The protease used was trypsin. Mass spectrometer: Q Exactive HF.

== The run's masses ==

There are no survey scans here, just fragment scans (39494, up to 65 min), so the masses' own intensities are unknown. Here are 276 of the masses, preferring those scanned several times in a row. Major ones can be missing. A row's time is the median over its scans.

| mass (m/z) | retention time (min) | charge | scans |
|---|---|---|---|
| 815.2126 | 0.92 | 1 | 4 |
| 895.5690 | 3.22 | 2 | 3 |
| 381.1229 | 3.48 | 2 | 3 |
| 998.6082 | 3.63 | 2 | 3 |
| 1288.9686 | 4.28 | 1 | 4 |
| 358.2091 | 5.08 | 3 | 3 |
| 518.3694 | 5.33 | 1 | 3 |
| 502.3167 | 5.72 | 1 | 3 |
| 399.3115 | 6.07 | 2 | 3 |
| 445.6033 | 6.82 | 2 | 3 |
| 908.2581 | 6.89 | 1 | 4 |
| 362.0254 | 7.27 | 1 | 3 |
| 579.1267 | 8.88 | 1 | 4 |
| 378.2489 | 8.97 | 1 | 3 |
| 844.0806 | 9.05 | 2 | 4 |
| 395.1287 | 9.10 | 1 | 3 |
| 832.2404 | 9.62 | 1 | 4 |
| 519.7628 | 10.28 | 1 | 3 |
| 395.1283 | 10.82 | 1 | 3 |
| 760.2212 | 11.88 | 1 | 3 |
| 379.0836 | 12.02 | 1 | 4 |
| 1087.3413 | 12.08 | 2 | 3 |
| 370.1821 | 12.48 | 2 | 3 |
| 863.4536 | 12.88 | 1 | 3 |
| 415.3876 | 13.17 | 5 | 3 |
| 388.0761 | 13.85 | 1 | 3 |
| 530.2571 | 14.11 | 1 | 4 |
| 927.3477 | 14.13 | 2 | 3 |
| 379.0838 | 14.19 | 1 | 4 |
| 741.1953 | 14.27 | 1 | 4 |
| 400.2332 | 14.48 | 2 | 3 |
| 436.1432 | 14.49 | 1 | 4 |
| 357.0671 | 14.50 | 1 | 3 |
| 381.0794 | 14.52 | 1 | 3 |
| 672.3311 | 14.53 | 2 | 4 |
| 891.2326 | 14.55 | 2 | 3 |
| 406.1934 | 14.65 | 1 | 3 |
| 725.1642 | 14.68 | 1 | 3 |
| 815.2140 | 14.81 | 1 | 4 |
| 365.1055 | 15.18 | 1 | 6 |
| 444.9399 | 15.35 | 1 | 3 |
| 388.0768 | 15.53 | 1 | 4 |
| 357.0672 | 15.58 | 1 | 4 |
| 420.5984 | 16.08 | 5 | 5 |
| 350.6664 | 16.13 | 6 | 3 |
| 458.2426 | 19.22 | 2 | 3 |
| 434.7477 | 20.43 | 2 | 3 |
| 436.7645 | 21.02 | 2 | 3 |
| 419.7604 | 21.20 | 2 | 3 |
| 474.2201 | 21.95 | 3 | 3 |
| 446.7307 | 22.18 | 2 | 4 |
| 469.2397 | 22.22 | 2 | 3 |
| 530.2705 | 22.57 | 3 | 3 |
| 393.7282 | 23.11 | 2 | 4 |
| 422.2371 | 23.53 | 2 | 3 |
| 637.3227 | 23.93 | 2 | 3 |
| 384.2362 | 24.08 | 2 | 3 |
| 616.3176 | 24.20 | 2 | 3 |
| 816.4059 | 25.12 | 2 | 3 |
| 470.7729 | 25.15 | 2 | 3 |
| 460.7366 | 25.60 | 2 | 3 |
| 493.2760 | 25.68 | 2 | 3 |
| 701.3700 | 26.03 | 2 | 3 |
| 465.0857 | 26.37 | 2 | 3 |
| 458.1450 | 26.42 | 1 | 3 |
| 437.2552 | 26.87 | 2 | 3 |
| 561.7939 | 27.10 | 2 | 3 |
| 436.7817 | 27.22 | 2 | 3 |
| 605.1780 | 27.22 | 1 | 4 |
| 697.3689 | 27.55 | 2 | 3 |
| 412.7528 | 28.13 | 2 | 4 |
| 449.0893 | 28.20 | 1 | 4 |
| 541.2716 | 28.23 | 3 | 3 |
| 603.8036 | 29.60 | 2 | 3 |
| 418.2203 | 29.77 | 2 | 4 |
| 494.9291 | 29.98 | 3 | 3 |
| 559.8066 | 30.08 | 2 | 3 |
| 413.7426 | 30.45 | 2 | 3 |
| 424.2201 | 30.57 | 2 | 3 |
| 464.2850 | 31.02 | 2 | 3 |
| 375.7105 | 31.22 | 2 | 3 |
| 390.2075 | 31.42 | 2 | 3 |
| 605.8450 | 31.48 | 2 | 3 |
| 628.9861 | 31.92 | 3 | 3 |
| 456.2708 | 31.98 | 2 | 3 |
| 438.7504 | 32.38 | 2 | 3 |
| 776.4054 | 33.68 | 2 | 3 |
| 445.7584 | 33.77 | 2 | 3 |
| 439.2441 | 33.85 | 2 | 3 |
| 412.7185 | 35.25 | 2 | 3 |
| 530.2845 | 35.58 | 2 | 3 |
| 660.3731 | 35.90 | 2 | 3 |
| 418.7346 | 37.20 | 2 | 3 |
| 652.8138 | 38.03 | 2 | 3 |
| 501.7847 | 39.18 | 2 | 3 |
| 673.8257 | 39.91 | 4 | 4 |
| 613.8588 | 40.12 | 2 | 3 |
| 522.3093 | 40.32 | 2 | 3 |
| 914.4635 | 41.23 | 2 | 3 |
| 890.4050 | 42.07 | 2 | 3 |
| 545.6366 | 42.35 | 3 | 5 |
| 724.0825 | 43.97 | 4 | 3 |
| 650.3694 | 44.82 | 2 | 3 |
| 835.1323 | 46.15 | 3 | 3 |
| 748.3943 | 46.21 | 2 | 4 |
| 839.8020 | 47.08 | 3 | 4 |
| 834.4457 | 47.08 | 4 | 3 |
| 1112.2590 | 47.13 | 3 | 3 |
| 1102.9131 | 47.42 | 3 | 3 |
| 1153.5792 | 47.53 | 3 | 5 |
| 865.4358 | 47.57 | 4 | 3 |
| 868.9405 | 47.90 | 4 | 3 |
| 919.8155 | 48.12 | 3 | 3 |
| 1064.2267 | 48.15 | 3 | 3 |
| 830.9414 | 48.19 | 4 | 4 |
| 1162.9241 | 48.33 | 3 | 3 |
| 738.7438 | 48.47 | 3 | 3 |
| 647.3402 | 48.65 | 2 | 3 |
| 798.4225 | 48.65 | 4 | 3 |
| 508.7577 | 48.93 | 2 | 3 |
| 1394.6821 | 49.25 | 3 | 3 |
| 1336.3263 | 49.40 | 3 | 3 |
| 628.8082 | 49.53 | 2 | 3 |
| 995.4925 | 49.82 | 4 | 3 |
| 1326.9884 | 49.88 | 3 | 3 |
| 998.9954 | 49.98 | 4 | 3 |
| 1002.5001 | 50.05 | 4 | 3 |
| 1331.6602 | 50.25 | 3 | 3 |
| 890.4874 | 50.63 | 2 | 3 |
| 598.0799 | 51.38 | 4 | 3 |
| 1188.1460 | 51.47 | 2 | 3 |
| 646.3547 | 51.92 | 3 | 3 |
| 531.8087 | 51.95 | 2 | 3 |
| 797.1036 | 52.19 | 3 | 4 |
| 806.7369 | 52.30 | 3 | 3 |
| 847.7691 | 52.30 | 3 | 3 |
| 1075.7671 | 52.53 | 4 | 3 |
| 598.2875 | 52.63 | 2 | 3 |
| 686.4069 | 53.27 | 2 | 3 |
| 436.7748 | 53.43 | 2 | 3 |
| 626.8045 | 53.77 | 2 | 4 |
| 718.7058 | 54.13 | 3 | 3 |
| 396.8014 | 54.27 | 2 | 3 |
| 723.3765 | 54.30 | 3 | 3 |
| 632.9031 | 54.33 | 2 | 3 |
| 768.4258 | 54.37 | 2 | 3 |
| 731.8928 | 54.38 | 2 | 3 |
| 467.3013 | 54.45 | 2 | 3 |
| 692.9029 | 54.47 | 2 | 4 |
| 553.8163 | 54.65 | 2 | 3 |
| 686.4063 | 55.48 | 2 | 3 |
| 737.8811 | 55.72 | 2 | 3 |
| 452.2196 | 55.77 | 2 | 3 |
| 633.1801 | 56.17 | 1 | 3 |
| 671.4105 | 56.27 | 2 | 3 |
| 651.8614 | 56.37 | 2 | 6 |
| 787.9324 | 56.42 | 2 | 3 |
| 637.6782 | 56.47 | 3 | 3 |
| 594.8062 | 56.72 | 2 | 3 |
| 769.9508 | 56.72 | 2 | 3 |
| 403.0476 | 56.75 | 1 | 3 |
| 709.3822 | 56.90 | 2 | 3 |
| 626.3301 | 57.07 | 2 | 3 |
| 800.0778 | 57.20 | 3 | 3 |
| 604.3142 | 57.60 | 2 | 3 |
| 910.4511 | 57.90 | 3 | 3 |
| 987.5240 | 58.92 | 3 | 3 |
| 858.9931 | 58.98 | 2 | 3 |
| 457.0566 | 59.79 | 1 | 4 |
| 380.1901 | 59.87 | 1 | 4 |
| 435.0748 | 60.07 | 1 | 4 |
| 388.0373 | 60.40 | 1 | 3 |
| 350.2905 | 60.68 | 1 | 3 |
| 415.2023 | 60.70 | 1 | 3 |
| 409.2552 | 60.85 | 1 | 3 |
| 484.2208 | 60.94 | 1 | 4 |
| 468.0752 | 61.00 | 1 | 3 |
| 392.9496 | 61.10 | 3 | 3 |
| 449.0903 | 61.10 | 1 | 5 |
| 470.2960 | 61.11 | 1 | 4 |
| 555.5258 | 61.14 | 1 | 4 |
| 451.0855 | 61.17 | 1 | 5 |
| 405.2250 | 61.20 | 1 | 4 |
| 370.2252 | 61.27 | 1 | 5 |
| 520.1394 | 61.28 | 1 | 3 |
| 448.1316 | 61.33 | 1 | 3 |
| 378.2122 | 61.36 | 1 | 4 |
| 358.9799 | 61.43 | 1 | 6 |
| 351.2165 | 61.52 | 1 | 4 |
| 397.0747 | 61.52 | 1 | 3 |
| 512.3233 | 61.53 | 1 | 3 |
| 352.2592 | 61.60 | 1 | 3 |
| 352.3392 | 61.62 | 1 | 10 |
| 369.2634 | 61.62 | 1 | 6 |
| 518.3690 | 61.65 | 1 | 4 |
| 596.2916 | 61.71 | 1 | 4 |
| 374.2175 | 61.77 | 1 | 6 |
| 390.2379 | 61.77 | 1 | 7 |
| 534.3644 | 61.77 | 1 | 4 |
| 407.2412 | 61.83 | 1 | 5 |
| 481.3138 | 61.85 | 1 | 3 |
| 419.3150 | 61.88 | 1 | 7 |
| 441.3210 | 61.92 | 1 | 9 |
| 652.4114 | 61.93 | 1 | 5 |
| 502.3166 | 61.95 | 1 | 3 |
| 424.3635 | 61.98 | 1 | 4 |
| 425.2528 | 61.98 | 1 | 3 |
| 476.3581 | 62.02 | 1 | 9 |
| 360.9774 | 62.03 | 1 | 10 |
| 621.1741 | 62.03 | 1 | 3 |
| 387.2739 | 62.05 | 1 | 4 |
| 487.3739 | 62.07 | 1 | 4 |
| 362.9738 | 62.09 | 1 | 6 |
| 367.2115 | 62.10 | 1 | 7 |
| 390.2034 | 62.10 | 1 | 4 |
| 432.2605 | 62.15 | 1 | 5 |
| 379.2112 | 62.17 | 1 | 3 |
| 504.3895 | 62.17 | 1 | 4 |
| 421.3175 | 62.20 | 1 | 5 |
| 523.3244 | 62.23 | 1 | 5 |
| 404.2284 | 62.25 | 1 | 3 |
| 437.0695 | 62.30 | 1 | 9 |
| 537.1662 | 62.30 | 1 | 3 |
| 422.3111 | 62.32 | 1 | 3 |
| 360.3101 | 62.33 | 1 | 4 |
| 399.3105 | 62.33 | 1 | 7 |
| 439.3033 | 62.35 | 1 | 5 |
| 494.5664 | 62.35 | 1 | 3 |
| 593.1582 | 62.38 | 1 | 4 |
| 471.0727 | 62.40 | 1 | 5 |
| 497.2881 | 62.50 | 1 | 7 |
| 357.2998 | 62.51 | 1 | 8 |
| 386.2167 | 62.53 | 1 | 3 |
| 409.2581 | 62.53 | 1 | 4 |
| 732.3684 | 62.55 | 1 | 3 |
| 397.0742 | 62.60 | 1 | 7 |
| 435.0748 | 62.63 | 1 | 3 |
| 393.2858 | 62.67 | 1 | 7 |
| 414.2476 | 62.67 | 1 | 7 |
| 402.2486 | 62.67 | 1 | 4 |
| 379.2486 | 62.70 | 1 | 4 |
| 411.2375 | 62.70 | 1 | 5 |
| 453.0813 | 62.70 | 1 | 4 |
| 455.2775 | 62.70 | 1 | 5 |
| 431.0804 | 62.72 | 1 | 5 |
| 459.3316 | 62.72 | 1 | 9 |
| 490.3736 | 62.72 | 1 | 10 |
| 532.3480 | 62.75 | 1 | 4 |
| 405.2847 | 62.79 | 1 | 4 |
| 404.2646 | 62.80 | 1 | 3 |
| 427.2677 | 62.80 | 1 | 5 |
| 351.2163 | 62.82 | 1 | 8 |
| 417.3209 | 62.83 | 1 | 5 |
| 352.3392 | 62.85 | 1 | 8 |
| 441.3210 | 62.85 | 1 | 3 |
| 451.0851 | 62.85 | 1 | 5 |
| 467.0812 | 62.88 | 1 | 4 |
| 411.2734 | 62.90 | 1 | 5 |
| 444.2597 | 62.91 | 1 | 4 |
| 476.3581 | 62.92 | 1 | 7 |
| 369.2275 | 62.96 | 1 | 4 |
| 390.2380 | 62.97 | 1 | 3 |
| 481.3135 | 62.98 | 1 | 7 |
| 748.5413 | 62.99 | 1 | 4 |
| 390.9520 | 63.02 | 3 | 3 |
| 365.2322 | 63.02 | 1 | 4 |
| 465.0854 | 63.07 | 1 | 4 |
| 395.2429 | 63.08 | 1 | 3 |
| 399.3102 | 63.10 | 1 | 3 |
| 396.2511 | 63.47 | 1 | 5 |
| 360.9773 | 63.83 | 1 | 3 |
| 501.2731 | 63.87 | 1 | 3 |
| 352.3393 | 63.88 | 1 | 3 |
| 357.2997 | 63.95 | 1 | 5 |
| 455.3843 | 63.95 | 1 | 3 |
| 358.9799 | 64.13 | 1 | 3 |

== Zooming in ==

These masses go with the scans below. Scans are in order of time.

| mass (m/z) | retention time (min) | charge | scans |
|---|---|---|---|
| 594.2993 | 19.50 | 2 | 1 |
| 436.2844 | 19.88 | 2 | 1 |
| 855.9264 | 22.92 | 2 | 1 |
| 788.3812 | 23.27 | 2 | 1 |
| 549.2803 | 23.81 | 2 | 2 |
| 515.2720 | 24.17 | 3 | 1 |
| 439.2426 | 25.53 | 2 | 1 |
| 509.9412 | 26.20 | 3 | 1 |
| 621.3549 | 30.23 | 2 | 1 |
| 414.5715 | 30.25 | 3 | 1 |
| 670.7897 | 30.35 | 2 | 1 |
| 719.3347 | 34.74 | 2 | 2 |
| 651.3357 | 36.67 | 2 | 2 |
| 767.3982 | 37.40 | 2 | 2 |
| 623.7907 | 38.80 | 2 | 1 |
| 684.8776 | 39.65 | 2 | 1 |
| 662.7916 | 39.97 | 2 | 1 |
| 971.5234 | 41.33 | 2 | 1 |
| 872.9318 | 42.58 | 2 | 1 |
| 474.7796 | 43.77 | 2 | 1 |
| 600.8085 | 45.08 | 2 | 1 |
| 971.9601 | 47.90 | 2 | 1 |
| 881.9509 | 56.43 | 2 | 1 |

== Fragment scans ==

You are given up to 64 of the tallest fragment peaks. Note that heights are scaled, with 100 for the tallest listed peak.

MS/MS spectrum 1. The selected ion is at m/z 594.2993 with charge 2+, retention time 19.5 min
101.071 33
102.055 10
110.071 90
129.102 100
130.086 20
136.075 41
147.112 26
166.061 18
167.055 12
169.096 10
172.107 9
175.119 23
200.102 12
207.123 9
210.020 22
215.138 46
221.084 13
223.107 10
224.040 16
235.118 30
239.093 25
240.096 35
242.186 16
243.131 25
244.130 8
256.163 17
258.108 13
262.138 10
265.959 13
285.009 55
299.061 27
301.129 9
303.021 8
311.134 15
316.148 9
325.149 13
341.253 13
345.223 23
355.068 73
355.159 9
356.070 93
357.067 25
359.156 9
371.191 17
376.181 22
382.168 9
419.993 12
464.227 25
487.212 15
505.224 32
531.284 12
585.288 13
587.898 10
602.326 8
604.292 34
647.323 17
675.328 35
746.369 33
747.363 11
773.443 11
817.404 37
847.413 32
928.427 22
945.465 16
Fragment ions: 147.112 (y1); 262.138 (y2); 376.181 (y3); 505.224 (y4); 604.292 (y5); 675.328 (y6); 746.369 (y7); 817.404 (y8); 945.465 (y9); 243.131 (b2); 371.191 (b3); 129.102 (y1-H2O); 130.086 (y1-NH3); 244.130 (y2-H2O); 359.156 (y3-NH3); 487.212 (y4-H2O); 928.427 (y9-NH3); 464.227 (y9-H2O 2+); 215.138 (a2); 585.288 (p-H2O 2+); 101.071 (immonium Q); 102.055 (immonium E)
Interpretation: IEQAAAVENDK (confident)

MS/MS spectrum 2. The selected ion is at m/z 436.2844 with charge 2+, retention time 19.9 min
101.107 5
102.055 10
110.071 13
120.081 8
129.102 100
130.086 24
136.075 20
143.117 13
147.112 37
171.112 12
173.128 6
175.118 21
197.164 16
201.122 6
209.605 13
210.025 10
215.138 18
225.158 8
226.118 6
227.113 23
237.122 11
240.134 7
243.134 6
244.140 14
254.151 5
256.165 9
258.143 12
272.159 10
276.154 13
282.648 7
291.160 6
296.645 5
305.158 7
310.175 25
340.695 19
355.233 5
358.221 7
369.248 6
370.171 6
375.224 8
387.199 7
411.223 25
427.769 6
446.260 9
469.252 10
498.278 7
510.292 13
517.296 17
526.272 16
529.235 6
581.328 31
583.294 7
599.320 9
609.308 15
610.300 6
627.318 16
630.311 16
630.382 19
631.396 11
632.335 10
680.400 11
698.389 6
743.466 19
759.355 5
Fragment ions: 147.112 (y1); 276.154 (y2); 375.224 (y3); 446.260 (y4); 517.296 (y5); 630.382 (y6); 743.466 (y7); 129.102 (y1-H2O); 130.086 (y1-NH3); 258.143 (y2-H2O); 225.158 (b2-NH3); 101.107 (a1); 427.769 (p-NH3 2+); 256.165 (internal-IAA); 355.233 (internal-IAAV); 369.248 (internal-LIAA); 102.055 (immonium E)
Interpretation: KLIAAVEK (confident)

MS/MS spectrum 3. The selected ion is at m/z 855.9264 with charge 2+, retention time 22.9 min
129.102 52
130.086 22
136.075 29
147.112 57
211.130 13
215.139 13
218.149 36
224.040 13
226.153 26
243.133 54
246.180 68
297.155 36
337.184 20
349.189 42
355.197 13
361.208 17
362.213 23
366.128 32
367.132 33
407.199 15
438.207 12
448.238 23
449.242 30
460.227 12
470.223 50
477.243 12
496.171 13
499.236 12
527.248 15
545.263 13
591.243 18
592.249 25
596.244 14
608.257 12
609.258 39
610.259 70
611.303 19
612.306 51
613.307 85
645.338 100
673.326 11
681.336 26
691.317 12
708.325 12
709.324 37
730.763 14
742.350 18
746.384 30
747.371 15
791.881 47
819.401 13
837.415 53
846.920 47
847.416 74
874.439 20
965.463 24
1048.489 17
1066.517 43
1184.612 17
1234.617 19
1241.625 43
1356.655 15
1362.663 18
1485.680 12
Fragment ions: 147.112 (y1); 218.149 (y2); 349.189 (y3); 477.243 (y4); 645.338 (y6); 746.384 (y7); 874.439 (y8); 1184.612 (y11); 1241.625 (y12); 1356.655 (y13); 1485.680 (y14); 791.881 (y15 2+); 226.153 (b2); 355.197 (b3); 470.223 (b4); 527.248 (b5); 837.415 (b8); 965.463 (b9); 1066.517 (b10); 1234.617 (b12); 1362.663 (b13); 129.102 (y1-H2O); 130.086 (y1-NH3); 460.227 (y4-NH3); 612.306 (y12-H2O 2+); 337.184 (b3-H2O); 819.401 (b8-H2O); 1048.489 (b10-H2O); 673.326 (b13-NH3 2+); 846.920 (p-H2O 2+); 847.416 (p-NH3 2+); 297.155 (internal-PAQ); 499.236 (internal-PAQMA)
Interpretation: KPEDGPNVQTPAQMAK (confident)

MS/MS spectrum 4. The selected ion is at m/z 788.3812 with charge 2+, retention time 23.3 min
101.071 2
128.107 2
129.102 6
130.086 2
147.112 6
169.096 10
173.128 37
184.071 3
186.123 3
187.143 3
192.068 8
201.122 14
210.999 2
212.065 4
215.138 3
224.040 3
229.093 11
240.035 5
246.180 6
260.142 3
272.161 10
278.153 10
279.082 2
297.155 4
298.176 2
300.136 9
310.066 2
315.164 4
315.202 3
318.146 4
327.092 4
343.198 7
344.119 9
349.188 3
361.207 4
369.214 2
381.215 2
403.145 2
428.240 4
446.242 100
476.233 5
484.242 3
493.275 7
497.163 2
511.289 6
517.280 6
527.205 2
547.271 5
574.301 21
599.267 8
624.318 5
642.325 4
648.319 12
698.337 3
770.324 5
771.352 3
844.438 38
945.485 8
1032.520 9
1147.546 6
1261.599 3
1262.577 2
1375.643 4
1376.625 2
Fragment ions: 147.112 (y1); 246.180 (y2); 361.207 (y3); 476.233 (y4); 547.271 (y5); 648.319 (y6); 844.438 (y8); 945.485 (y9); 1032.520 (y10); 1147.546 (y11); 1261.599 (y12); 1375.643 (y13); 201.122 (b2); 315.164 (b3); 129.102 (y1-H2O); 130.086 (y1-NH3); 343.198 (y3-H2O); 297.155 (b3-H2O); 527.205 (b5-NH3); 173.128 (a2); 272.161 (internal-VTA); 298.176 (internal-TPV); 344.119 (internal-NND); 369.214 (internal-PVTA); 403.145 (internal-TADD); 484.242 (internal-PVTAD); 599.267 (internal-PVTADD)
Interpretation: TVNNDSTPVTADDVK (confident)

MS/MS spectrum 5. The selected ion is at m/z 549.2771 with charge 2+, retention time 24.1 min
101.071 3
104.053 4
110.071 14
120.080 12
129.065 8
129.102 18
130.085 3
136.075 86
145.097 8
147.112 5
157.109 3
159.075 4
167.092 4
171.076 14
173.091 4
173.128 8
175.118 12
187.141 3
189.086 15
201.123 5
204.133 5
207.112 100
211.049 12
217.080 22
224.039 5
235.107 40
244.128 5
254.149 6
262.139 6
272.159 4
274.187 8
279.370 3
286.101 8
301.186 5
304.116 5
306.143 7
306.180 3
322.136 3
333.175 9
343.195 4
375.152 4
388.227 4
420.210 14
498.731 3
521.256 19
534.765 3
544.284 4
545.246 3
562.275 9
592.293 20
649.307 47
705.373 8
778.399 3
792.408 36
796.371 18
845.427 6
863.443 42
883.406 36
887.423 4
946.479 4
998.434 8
Fragment ions: 147.112 (y1); 262.139 (y2); 333.175 (y3); 420.210 (y4); 521.256 (y5); 592.293 (y6); 705.373 (y7); 792.408 (y8); 863.443 (y9); 235.107 (b2); 306.143 (b3); 129.102 (y1-H2O); 130.085 (y1-NH3); 244.128 (y2-H2O); 845.427 (y9-H2O); 207.112 (a2); 145.097 (internal-AT-CO); 159.075 (internal-AS); 171.076 (internal-TS-H2O); 173.091 (internal-AT); 173.128 (internal-SL-CO); 189.086 (internal-TS); 201.123 (internal-SL); 254.149 (internal-ASL-H2O); 272.159 (internal-ASL); 322.136 (internal-YAS); 343.195 (internal-ASLA); 375.152 (internal-TSAD); 136.075 (immonium Y)
Interpretation: AYASLATSADK (confident)

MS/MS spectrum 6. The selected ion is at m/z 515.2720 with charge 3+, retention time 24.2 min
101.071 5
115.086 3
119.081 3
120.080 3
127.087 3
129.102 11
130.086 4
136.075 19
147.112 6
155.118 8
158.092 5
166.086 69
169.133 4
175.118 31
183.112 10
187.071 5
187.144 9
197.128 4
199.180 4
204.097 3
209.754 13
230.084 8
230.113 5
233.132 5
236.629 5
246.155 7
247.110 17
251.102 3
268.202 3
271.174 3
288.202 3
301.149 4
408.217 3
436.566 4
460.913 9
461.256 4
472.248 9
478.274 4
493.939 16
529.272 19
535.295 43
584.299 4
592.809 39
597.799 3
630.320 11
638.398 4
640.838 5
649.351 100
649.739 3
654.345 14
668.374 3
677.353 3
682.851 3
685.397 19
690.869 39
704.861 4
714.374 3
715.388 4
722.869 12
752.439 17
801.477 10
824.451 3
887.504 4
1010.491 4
Fragment ions: 175.118 (y1); 288.202 (y2); 685.397 (y6); 478.274 (y8 2+); 535.295 (y9 2+); 592.809 (y10 2+); 649.351 (y11 2+); 722.869 (y12 2+); 247.110 (b2); 158.092 (y1-NH3); 271.174 (y2-NH3); 668.374 (y6-NH3); 584.299 (y10-NH3 2+); 640.838 (y11-NH3 2+); 690.869 (y12-CH4SO 2+); 183.112 (b2-CH4SO); 493.939 (p-CH4SO 3+); 301.149 (internal-NSV)
Interpretation: VM(+15.99)IDNNRPNSVLR (confident)

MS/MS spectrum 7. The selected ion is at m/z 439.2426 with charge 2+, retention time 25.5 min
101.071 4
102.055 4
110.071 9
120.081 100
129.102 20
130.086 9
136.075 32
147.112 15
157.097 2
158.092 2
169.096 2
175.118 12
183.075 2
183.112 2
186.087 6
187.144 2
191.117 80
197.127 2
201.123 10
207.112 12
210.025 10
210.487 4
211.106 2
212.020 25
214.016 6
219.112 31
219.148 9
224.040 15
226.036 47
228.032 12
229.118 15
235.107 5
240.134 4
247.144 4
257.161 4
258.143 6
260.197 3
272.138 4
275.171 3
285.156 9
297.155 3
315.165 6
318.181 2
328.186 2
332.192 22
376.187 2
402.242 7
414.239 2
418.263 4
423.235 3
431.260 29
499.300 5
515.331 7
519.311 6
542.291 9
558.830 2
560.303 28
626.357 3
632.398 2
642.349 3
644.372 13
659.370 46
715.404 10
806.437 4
Fragment ions: 147.112 (y1); 275.171 (y2); 332.192 (y3); 431.260 (y4); 560.303 (y5); 659.370 (y6); 806.437 (y7); 219.112 (b2); 318.181 (b3); 129.102 (y1-H2O); 130.086 (y1-NH3); 257.161 (y2-H2O); 258.143 (y2-NH3); 315.165 (y3-NH3); 542.291 (y5-H2O); 642.349 (y6-NH3); 191.117 (a2); 157.097 (internal-VG); 158.092 (internal-GQ-CO); 186.087 (internal-GQ); 201.123 (internal-VE-CO); 211.106 (internal-VE-H2O); 219.148 (internal-FV-CO); 229.118 (internal-VE); 247.144 (internal-FV); 285.156 (internal-VGQ); 328.186 (internal-VEV); 376.187 (internal-FVE); 101.071 (immonium Q); 102.055 (immonium E); 120.081 (immonium F)
Interpretation: AFVEVGQK (confident)

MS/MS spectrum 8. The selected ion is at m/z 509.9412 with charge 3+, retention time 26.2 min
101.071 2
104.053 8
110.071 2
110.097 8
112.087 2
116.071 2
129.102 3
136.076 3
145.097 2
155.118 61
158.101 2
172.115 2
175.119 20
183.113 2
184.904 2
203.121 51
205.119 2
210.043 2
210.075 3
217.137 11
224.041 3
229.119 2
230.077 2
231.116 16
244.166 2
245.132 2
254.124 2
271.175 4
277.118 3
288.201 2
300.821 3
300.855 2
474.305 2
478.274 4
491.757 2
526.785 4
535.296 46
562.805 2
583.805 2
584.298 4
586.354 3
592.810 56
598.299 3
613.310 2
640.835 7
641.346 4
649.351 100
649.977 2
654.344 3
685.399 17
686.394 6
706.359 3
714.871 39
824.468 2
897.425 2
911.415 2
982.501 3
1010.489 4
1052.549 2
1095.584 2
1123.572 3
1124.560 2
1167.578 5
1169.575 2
Against scan 6, the neutral mass is about 15.99 Da lighter. Recurring here: that scan's y1, y2, y6, y8 2+, y9 2+, y10 2+ and y11 2+. Moved by the same mass, divided by the ion's charge: scan 6's b2 to 231.116, y12 2+ to 714.871.
Fragment ions: 175.119 (y1); 288.201 (y2); 474.305 (y4); 685.399 (y6); 478.274 (y8 2+); 535.296 (y9 2+); 592.810 (y10 2+); 649.351 (y11 2+); 714.871 (y12 2+); 231.116 (b2); 271.175 (y2-NH3); 824.468 (y7-NH3); 1052.549 (y9-NH3); 526.785 (y9-NH3 2+); 1167.578 (y10-NH3); 583.805 (y10-H2O 2+); 584.298 (y10-NH3 2+); 640.835 (y11-NH3 2+); 706.359 (y12-NH3 2+); 203.121 (a2); 217.137 (internal-MI-CO); 229.119 (internal-ID); 230.077 (internal-DN); 245.132 (internal-MI); 104.053 (immonium M); 112.087 (immonium R-NH3)
Interpretation: VMIDNNRPNSVLR (confident)

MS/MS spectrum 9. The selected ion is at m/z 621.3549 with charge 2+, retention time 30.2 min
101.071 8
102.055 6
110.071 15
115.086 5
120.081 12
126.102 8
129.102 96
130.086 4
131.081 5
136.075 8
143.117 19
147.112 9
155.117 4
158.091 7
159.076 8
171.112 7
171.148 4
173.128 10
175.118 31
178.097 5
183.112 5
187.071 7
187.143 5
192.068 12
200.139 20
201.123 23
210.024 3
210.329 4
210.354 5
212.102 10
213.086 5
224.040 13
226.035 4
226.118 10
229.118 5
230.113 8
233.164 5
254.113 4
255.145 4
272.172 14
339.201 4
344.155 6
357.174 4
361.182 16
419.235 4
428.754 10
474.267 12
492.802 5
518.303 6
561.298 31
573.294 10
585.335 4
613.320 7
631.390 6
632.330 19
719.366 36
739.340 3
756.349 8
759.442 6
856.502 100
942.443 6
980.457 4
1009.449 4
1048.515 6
Fragment ions: 175.118 (y1); 272.172 (y2); 518.303 (y4); 631.390 (y5); 759.442 (y6); 856.502 (y7); 428.754 (y7 2+); 492.802 (y8 2+); 187.071 (b2); 158.091 (y1-NH3); 255.145 (y2-NH3); 159.076 (a2); 230.113 (a3); 339.201 (internal-PQL); 585.335 (internal-PQLFV); 101.071 (immonium Q); 120.081 (immonium F)
Interpretation: ADAKPQLFVPR (confident)

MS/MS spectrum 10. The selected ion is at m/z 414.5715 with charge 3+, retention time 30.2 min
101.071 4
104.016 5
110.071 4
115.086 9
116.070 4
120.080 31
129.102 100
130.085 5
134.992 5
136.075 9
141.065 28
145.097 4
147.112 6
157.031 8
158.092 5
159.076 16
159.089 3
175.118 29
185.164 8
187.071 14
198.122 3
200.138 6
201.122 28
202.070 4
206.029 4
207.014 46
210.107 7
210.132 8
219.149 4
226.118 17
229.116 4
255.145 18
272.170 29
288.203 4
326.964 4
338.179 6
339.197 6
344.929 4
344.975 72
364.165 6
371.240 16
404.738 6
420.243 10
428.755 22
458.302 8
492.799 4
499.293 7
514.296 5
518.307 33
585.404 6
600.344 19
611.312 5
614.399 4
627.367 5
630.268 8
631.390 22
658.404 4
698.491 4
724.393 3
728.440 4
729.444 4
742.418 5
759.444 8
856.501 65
The same neutral mass as scan 9, in a different charge state and at about the same time. Shared peaks include scan 9's y1, y2, y4, y5, y6, y7, y7 2+ and y8 2+.
Fragment ions: 175.118 (y1); 272.170 (y2); 371.240 (y3); 518.307 (y4); 631.390 (y5); 759.444 (y6); 856.501 (y7); 428.755 (y7 2+); 492.799 (y8 2+); 187.071 (b2); 611.312 (b6); 724.393 (b7); 158.092 (y1-NH3); 255.145 (y2-NH3); 742.418 (y6-NH3); 420.243 (y7-NH3 2+); 159.076 (a2); 101.071 (immonium Q); 120.080 (immonium F)
Interpretation: ADAKPQLFVPR (confident)

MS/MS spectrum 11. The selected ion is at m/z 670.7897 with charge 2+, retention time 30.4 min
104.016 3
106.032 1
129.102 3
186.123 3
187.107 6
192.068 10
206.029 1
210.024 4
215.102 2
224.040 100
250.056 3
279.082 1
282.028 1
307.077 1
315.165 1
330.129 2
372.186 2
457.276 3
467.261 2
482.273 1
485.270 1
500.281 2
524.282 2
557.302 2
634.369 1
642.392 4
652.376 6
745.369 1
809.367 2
Fragment ions: 809.367 (y7); 215.102 (b2); 330.129 (b3); 129.102 (y1-H2O); 557.302 (y5-H2O); 745.369 (y7-CH4SO); 187.107 (a2)
Interpretation: DVDAMSM(+15.99)ADIEK (leaning) / DVDAM(+15.99)SMADIEK (doubtful)

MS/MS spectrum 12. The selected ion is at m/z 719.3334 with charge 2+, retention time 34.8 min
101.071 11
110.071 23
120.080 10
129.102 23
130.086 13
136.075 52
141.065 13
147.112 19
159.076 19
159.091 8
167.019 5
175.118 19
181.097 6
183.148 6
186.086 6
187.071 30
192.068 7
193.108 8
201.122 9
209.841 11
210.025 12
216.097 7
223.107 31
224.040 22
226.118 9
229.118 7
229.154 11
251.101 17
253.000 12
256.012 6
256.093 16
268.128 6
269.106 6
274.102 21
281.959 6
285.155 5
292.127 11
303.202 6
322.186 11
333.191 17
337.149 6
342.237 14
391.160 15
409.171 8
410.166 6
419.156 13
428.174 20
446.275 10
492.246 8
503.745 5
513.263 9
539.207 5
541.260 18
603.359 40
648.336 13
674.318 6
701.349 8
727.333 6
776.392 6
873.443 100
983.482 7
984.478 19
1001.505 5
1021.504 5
Fragment ions: 147.112 (y1); 333.191 (y2); 446.275 (y3); 648.336 (y5); 776.392 (y6); 873.443 (y7); 1001.505 (y8); 187.071 (b2); 274.102 (b3); 129.102 (y1-H2O); 130.086 (y1-NH3); 983.482 (y8-H2O); 984.478 (y8-NH3); 492.246 (y8-H2O 2+); 256.093 (b3-H2O); 419.156 (b4-H2O); 159.076 (a2); 201.122 (internal-DI-CO); 216.097 (internal-QS); 223.107 (internal-SY-CO); 226.118 (internal-QP); 229.118 (internal-DI); 251.101 (internal-SY); 292.127 (internal-YQ); 428.174 (internal-PQSD); 541.260 (internal-PQSDI); 727.333 (internal-PQSDIW); 101.071 (immonium Q); 136.075 (immonium Y); 159.091 (immonium W)
Interpretation: GESYQPQSDIWK (confident)

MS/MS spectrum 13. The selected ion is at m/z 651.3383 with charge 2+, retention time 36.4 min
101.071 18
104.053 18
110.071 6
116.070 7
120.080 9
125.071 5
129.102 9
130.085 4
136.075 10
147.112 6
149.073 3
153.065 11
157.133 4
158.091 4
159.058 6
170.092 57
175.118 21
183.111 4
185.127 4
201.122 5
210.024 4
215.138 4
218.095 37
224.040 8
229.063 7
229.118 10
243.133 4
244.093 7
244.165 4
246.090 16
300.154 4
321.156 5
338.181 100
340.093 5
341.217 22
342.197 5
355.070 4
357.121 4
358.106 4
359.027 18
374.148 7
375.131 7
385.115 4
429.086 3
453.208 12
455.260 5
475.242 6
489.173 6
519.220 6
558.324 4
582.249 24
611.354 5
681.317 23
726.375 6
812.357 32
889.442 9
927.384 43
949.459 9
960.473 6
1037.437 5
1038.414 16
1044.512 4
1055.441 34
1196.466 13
Fragment ions: 147.112 (y1); 244.165 (y2); 341.217 (y3); 455.260 (y4); 611.354 (y6); 726.375 (y7); 889.442 (y8); 960.473 (y9); 229.118 (b2); 342.197 (b3); 129.102 (y1-H2O); 130.085 (y1-NH3); 201.122 (a2); 136.075 (immonium Y)
Interpretation: LDLAYDGVNPPK (fairly confident)
Further peaks fit a co-eluting peptide: NMQDMVEDYR (2+), giving 175.118 (y1); 246.090 (b2); 338.181 (y2); 374.148 (b3); 453.208 (y3); 489.173 (b4); 582.249 (y4); 681.317 (y5); 812.357 (y6); 927.384 (y7); 1055.441 (y8)

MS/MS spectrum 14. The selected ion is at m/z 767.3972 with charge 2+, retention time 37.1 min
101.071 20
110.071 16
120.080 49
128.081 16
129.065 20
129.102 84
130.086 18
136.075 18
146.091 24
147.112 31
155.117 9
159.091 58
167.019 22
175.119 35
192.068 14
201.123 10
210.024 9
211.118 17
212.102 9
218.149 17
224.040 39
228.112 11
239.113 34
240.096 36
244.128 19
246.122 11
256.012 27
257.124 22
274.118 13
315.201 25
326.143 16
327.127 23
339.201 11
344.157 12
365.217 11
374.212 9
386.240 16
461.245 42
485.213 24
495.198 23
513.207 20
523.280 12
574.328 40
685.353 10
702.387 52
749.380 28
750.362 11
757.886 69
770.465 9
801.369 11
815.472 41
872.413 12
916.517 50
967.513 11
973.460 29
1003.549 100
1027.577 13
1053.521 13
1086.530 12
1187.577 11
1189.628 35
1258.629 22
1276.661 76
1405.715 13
Fragment ions: 147.112 (y1); 218.149 (y2); 365.217 (y3); 523.280 (y5); 801.369 (y7); 872.413 (y8); 973.460 (y9); 1258.629 (y12); 129.102 (y1-H2O); 130.086 (y1-NH3); 201.123 (y2-NH3); 120.080 (immonium F); 136.075 (immonium Y)
Interpretation: KFATLTAYDASFAK (fairly confident)
Further peaks fit a co-eluting peptide: QQSWSTLQLSQAR (2+), giving 175.119 (y1); 257.124 (b2); 344.157 (b3); 374.212 (y3); 461.245 (y4); 574.328 (y5); 702.387 (y6); 815.472 (y7); 916.517 (y8); 1003.549 (y9); 1189.628 (y10); 1276.661 (y11)

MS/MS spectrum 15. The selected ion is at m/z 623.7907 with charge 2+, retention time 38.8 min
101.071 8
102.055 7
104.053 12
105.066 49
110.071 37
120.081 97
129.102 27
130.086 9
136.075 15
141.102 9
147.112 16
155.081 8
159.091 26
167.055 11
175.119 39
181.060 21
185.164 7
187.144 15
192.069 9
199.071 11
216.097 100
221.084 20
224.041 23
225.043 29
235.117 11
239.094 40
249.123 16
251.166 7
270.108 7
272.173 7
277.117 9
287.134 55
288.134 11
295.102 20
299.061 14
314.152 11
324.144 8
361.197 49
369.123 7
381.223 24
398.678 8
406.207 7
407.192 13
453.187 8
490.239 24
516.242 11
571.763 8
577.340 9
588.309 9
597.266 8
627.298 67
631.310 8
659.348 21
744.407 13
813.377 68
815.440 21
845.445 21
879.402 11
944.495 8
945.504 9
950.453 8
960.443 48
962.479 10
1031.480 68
Fragment ions: 175.119 (y1); 361.197 (y2); 490.239 (y3); 627.298 (y4); 314.152 (y4 2+); 813.377 (y5); 407.192 (y5 2+); 960.443 (y6); 1031.480 (y7); 516.242 (y7 2+); 216.097 (b2); 287.134 (b3); 398.678 (y5-NH3 2+); 571.763 (y8-NH3 2+); 199.071 (b2-NH3); 270.108 (b3-NH3); 324.144 (internal-WH); 453.187 (internal-WHE); 101.071 (immonium Q); 102.055 (immonium E); 110.071 (immonium H); 120.081 (immonium F); 159.091 (immonium W)
Interpretation: SQAFWHEWR (confident)

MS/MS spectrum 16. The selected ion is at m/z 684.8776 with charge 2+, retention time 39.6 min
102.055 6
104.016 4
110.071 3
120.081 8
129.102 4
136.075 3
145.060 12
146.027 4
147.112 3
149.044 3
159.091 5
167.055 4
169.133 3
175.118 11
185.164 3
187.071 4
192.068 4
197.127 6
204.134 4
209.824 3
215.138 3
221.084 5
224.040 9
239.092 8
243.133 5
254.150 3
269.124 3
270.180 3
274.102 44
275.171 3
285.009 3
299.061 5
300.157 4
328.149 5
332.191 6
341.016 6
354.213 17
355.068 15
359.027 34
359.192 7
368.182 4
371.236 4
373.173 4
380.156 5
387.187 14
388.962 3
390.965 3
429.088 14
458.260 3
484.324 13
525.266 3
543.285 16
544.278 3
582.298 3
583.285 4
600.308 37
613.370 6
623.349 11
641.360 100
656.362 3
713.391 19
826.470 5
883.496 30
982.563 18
Fragment ions: 147.112 (y1); 204.134 (y2); 275.171 (y3); 332.191 (y4); 600.308 (y7); 713.391 (y8); 883.496 (y10); 982.563 (y11); 641.360 (y14 2+); 145.060 (b2); 274.102 (b3); 387.187 (b4); 656.362 (b7); 826.470 (b9); 129.102 (y1-H2O); 583.285 (y7-NH3); 525.266 (b6-H2O); 359.192 (a4); 187.071 (internal-GE); 215.138 (internal-EI-CO); 243.133 (internal-EI); 269.124 (internal-GPN); 270.180 (internal-IVG); 300.157 (internal-GEI); 102.055 (immonium E)
Interpretation: SGEIVGLLGPNGAGK (confident)

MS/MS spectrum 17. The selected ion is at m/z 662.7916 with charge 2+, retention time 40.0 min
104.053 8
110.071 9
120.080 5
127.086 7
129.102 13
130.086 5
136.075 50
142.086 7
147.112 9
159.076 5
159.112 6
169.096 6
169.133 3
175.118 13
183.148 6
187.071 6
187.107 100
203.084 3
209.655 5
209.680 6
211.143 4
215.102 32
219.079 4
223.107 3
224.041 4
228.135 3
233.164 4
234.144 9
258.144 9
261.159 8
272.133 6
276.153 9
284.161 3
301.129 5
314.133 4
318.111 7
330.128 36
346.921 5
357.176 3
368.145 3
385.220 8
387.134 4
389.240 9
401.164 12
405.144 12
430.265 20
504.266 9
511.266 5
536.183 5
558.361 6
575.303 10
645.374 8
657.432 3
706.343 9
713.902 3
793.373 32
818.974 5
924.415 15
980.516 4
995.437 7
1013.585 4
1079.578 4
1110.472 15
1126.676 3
Fragment ions: 147.112 (y1); 276.153 (y2); 389.240 (y3); 504.266 (y4); 575.303 (y5); 706.343 (y6); 793.373 (y7); 924.415 (y8); 995.437 (y9); 1110.472 (y10); 215.102 (b2); 330.128 (b3); 401.164 (b4); 129.102 (y1-H2O); 130.086 (y1-NH3); 258.144 (y2-H2O); 187.107 (a2); 159.076 (internal-DA-CO); 187.071 (internal-DA); 203.084 (internal-AM); 219.079 (internal-MS); 318.111 (internal-DAM); 405.144 (internal-DAMS); 104.053 (immonium M)
Interpretation: DVDAMSMADIEK (confident)

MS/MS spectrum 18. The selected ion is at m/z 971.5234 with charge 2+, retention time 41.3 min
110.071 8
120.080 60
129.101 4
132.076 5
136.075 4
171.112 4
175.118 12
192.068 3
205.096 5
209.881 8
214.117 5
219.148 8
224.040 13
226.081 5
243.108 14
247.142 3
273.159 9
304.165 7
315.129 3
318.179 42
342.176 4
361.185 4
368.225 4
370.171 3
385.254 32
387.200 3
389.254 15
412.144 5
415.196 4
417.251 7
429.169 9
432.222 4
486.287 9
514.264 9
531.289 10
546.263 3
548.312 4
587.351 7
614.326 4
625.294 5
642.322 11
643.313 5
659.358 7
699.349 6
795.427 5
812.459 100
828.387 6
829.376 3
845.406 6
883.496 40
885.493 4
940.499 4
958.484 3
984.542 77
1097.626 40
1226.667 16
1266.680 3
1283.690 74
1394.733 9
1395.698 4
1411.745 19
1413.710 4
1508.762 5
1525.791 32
Fragment ions: 175.118 (y1); 385.254 (y3); 587.351 (y5); 812.459 (y7); 883.496 (y8); 984.542 (y9); 1097.626 (y10); 1226.667 (y11); 1283.690 (y12); 1411.745 (y13); 1525.791 (y14); 171.112 (b2); 318.179 (b3); 417.251 (b4); 531.289 (b5); 845.406 (b8); 368.225 (y3-NH3); 795.427 (y7-NH3); 1394.733 (y13-NH3); 1508.762 (y14-NH3); 514.264 (b5-NH3); 642.322 (b6-NH3); 699.349 (b7-NH3); 828.387 (b8-NH3); 389.254 (a4); 205.096 (internal-GF); 214.117 (internal-VN); 219.148 (internal-FV-CO); 243.108 (internal-NQ); 247.142 (internal-FV); 304.165 (internal-GFV); 315.129 (internal-QGE); 342.176 (internal-VNQ); 361.185 (internal-FVN); 429.169 (internal-NQGE); 120.080 (immonium F)
Interpretation: LGFVNQGEITAPQTTPIR (confident)

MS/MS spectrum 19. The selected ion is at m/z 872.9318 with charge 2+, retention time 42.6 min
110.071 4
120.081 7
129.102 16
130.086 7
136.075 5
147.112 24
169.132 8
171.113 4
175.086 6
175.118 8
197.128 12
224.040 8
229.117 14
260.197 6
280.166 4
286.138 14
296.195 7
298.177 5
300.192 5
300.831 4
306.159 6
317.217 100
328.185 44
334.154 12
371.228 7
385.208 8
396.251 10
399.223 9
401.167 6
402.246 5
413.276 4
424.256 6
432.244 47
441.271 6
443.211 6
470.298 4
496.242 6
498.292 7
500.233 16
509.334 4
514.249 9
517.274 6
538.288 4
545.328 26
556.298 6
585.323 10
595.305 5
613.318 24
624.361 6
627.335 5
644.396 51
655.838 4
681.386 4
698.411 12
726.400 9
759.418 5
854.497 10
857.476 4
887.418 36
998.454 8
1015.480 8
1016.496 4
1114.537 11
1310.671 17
Fragment ions: 175.118 (y1); 402.246 (y3); 517.274 (y4); 887.418 (y8); 1015.480 (y9); 1114.537 (y10); 1310.671 (y12); 655.838 (y12 2+); 334.154 (b2); 998.454 (y9-NH3); 514.249 (b4-H2O); 613.318 (b5-H2O); 306.159 (a2); 280.166 (internal-TPV-H2O); 296.195 (internal-PVV); 298.177 (internal-TPV); 401.167 (internal-ADDV); 424.256 (internal-PVVQ); 120.081 (immonium F)
Interpretation: FWTPVVQPSADDVQR (fairly confident)

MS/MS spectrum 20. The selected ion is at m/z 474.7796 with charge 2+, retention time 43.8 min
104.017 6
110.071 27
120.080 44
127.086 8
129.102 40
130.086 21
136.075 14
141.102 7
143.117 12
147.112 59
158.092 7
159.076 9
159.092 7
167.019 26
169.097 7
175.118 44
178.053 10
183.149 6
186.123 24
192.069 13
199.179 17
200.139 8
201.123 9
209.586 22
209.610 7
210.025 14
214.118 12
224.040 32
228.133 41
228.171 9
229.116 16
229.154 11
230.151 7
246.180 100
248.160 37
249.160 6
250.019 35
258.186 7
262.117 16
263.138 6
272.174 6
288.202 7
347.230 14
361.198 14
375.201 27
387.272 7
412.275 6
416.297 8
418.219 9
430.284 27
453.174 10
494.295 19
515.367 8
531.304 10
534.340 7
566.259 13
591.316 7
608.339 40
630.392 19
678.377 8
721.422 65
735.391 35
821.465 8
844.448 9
Fragment ions: 147.112 (y1); 248.160 (y2); 347.230 (y3); 494.295 (y4); 608.339 (y5); 721.422 (y6); 228.133 (b3); 129.102 (y1-H2O); 130.086 (y1-NH3); 230.151 (y2-H2O); 591.316 (y5-NH3); 200.139 (a3); 375.201 (internal-LNF); 120.080 (immonium F)
Interpretation: GGILNFVTK (fairly confident)

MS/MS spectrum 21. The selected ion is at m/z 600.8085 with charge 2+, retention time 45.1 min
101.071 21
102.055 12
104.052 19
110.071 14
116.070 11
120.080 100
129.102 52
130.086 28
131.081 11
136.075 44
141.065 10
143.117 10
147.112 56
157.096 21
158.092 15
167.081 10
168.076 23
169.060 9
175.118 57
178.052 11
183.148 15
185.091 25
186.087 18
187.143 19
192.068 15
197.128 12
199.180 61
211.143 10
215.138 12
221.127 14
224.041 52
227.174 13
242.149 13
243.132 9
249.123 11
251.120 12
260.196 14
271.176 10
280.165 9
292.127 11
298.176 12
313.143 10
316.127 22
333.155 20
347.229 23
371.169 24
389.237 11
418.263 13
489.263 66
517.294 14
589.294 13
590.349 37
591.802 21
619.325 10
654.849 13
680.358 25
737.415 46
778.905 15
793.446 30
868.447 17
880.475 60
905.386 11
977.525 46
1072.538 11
Fragment ions: 147.112 (y1); 260.196 (y2); 347.229 (y3); 418.263 (y4); 590.349 (y6); 737.415 (y7); 868.447 (y8); 1072.538 (y10); 186.087 (b2); 333.155 (b3); 129.102 (y1-H2O); 130.086 (y1-NH3); 168.076 (b2-H2O); 169.060 (b2-NH3); 316.127 (b3-NH3); 101.071 (a1); 158.092 (a2); 591.802 (p-H2O 2+); 104.052 (immonium M); 120.080 (immonium F)
Interpretation: QGFMFTAASLK (confident)

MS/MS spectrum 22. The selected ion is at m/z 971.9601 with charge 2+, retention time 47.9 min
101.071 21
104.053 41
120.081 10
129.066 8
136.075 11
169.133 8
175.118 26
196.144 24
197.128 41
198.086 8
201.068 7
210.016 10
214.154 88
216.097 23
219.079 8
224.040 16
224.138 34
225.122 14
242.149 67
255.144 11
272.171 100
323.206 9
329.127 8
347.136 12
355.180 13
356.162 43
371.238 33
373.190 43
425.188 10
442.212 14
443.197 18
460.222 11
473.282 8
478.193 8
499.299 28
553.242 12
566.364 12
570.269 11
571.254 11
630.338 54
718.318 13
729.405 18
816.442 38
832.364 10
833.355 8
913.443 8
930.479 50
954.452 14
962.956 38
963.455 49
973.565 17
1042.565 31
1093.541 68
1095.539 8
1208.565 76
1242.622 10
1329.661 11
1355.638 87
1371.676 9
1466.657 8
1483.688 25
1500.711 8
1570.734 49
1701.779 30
Fragment ions: 175.118 (y1); 272.171 (y2); 371.238 (y3); 499.299 (y4); 630.338 (y5); 729.405 (y6); 816.442 (y7); 930.479 (y8); 1093.541 (y9); 1208.565 (y10); 1355.638 (y11); 1483.688 (y12); 1570.734 (y13); 1701.779 (y14); 242.149 (b2); 373.190 (b3); 460.222 (b4); 255.144 (y2-NH3); 913.443 (y8-NH3); 1466.657 (y12-NH3); 224.138 (b2-H2O); 225.122 (b2-NH3); 355.180 (b3-H2O); 356.162 (b3-NH3); 442.212 (b4-H2O); 443.197 (b4-NH3); 570.269 (b5-H2O); 571.254 (b5-NH3); 718.318 (b6-NH3); 832.364 (b7-H2O); 833.355 (b7-NH3); 101.071 (a1); 214.154 (a2); 962.956 (p-H2O 2+); 963.455 (p-NH3 2+); 169.133 (internal-VP-CO); 197.128 (internal-VP); 198.086 (internal-SQ-H2O); 201.068 (internal-MS-H2O); 216.097 (internal-SQ); 219.079 (internal-MS); 329.127 (internal-MSQ-H2O); 347.136 (internal-MSQ); 478.193 (internal-SQFD); 104.053 (immonium M); 120.081 (immonium F); 136.075 (immonium Y)
Interpretation: QLMSQFDYNSVMQVPR (confident)

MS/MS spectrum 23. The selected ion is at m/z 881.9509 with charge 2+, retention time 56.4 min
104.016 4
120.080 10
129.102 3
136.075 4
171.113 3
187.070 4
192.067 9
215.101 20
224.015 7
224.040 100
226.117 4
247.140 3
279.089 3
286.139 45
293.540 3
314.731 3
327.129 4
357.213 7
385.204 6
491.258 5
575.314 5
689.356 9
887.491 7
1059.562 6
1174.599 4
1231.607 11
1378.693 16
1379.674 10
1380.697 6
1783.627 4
Fragment ions: nothing assigned
Interpretation: no reliable match

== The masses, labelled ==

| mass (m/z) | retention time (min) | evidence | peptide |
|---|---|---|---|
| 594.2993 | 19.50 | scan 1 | IEQAAAVENDK |
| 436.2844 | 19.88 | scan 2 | KLIAAVEK |
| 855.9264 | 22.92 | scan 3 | KPEDGPNVQTPAQMAK |
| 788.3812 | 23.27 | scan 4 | TVNNDSTPVTADDVK |
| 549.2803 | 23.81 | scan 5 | AYASLATSADK |
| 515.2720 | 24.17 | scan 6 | VM(+15.99)IDNNRPNSVLR |
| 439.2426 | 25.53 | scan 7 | AFVEVGQK |
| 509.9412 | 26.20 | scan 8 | VMIDNNRPNSVLR |
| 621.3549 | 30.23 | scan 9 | ADAKPQLFVPR |
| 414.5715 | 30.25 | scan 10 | ADAKPQLFVPR |
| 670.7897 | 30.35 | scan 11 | DVDAMSM(+15.99)ADIEK (site uncertain) |
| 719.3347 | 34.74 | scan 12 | GESYQPQSDIWK |
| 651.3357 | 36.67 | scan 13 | LDLAYDGVNPPK |
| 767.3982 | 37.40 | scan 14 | KFATLTAYDASFAK |
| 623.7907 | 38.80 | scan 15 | SQAFWHEWR |
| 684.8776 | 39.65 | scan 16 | SGEIVGLLGPNGAGK |
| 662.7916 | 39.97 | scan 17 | DVDAMSMADIEK |
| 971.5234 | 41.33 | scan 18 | LGFVNQGEITAPQTTPIR |
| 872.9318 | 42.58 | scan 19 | FWTPVVQPSADDVQR |
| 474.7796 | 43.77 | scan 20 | GGILNFVTK |
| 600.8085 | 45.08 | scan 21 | QGFMFTAASLK |
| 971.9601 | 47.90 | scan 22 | QLMSQFDYNSVMQVPR |
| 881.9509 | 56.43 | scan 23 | unassigned |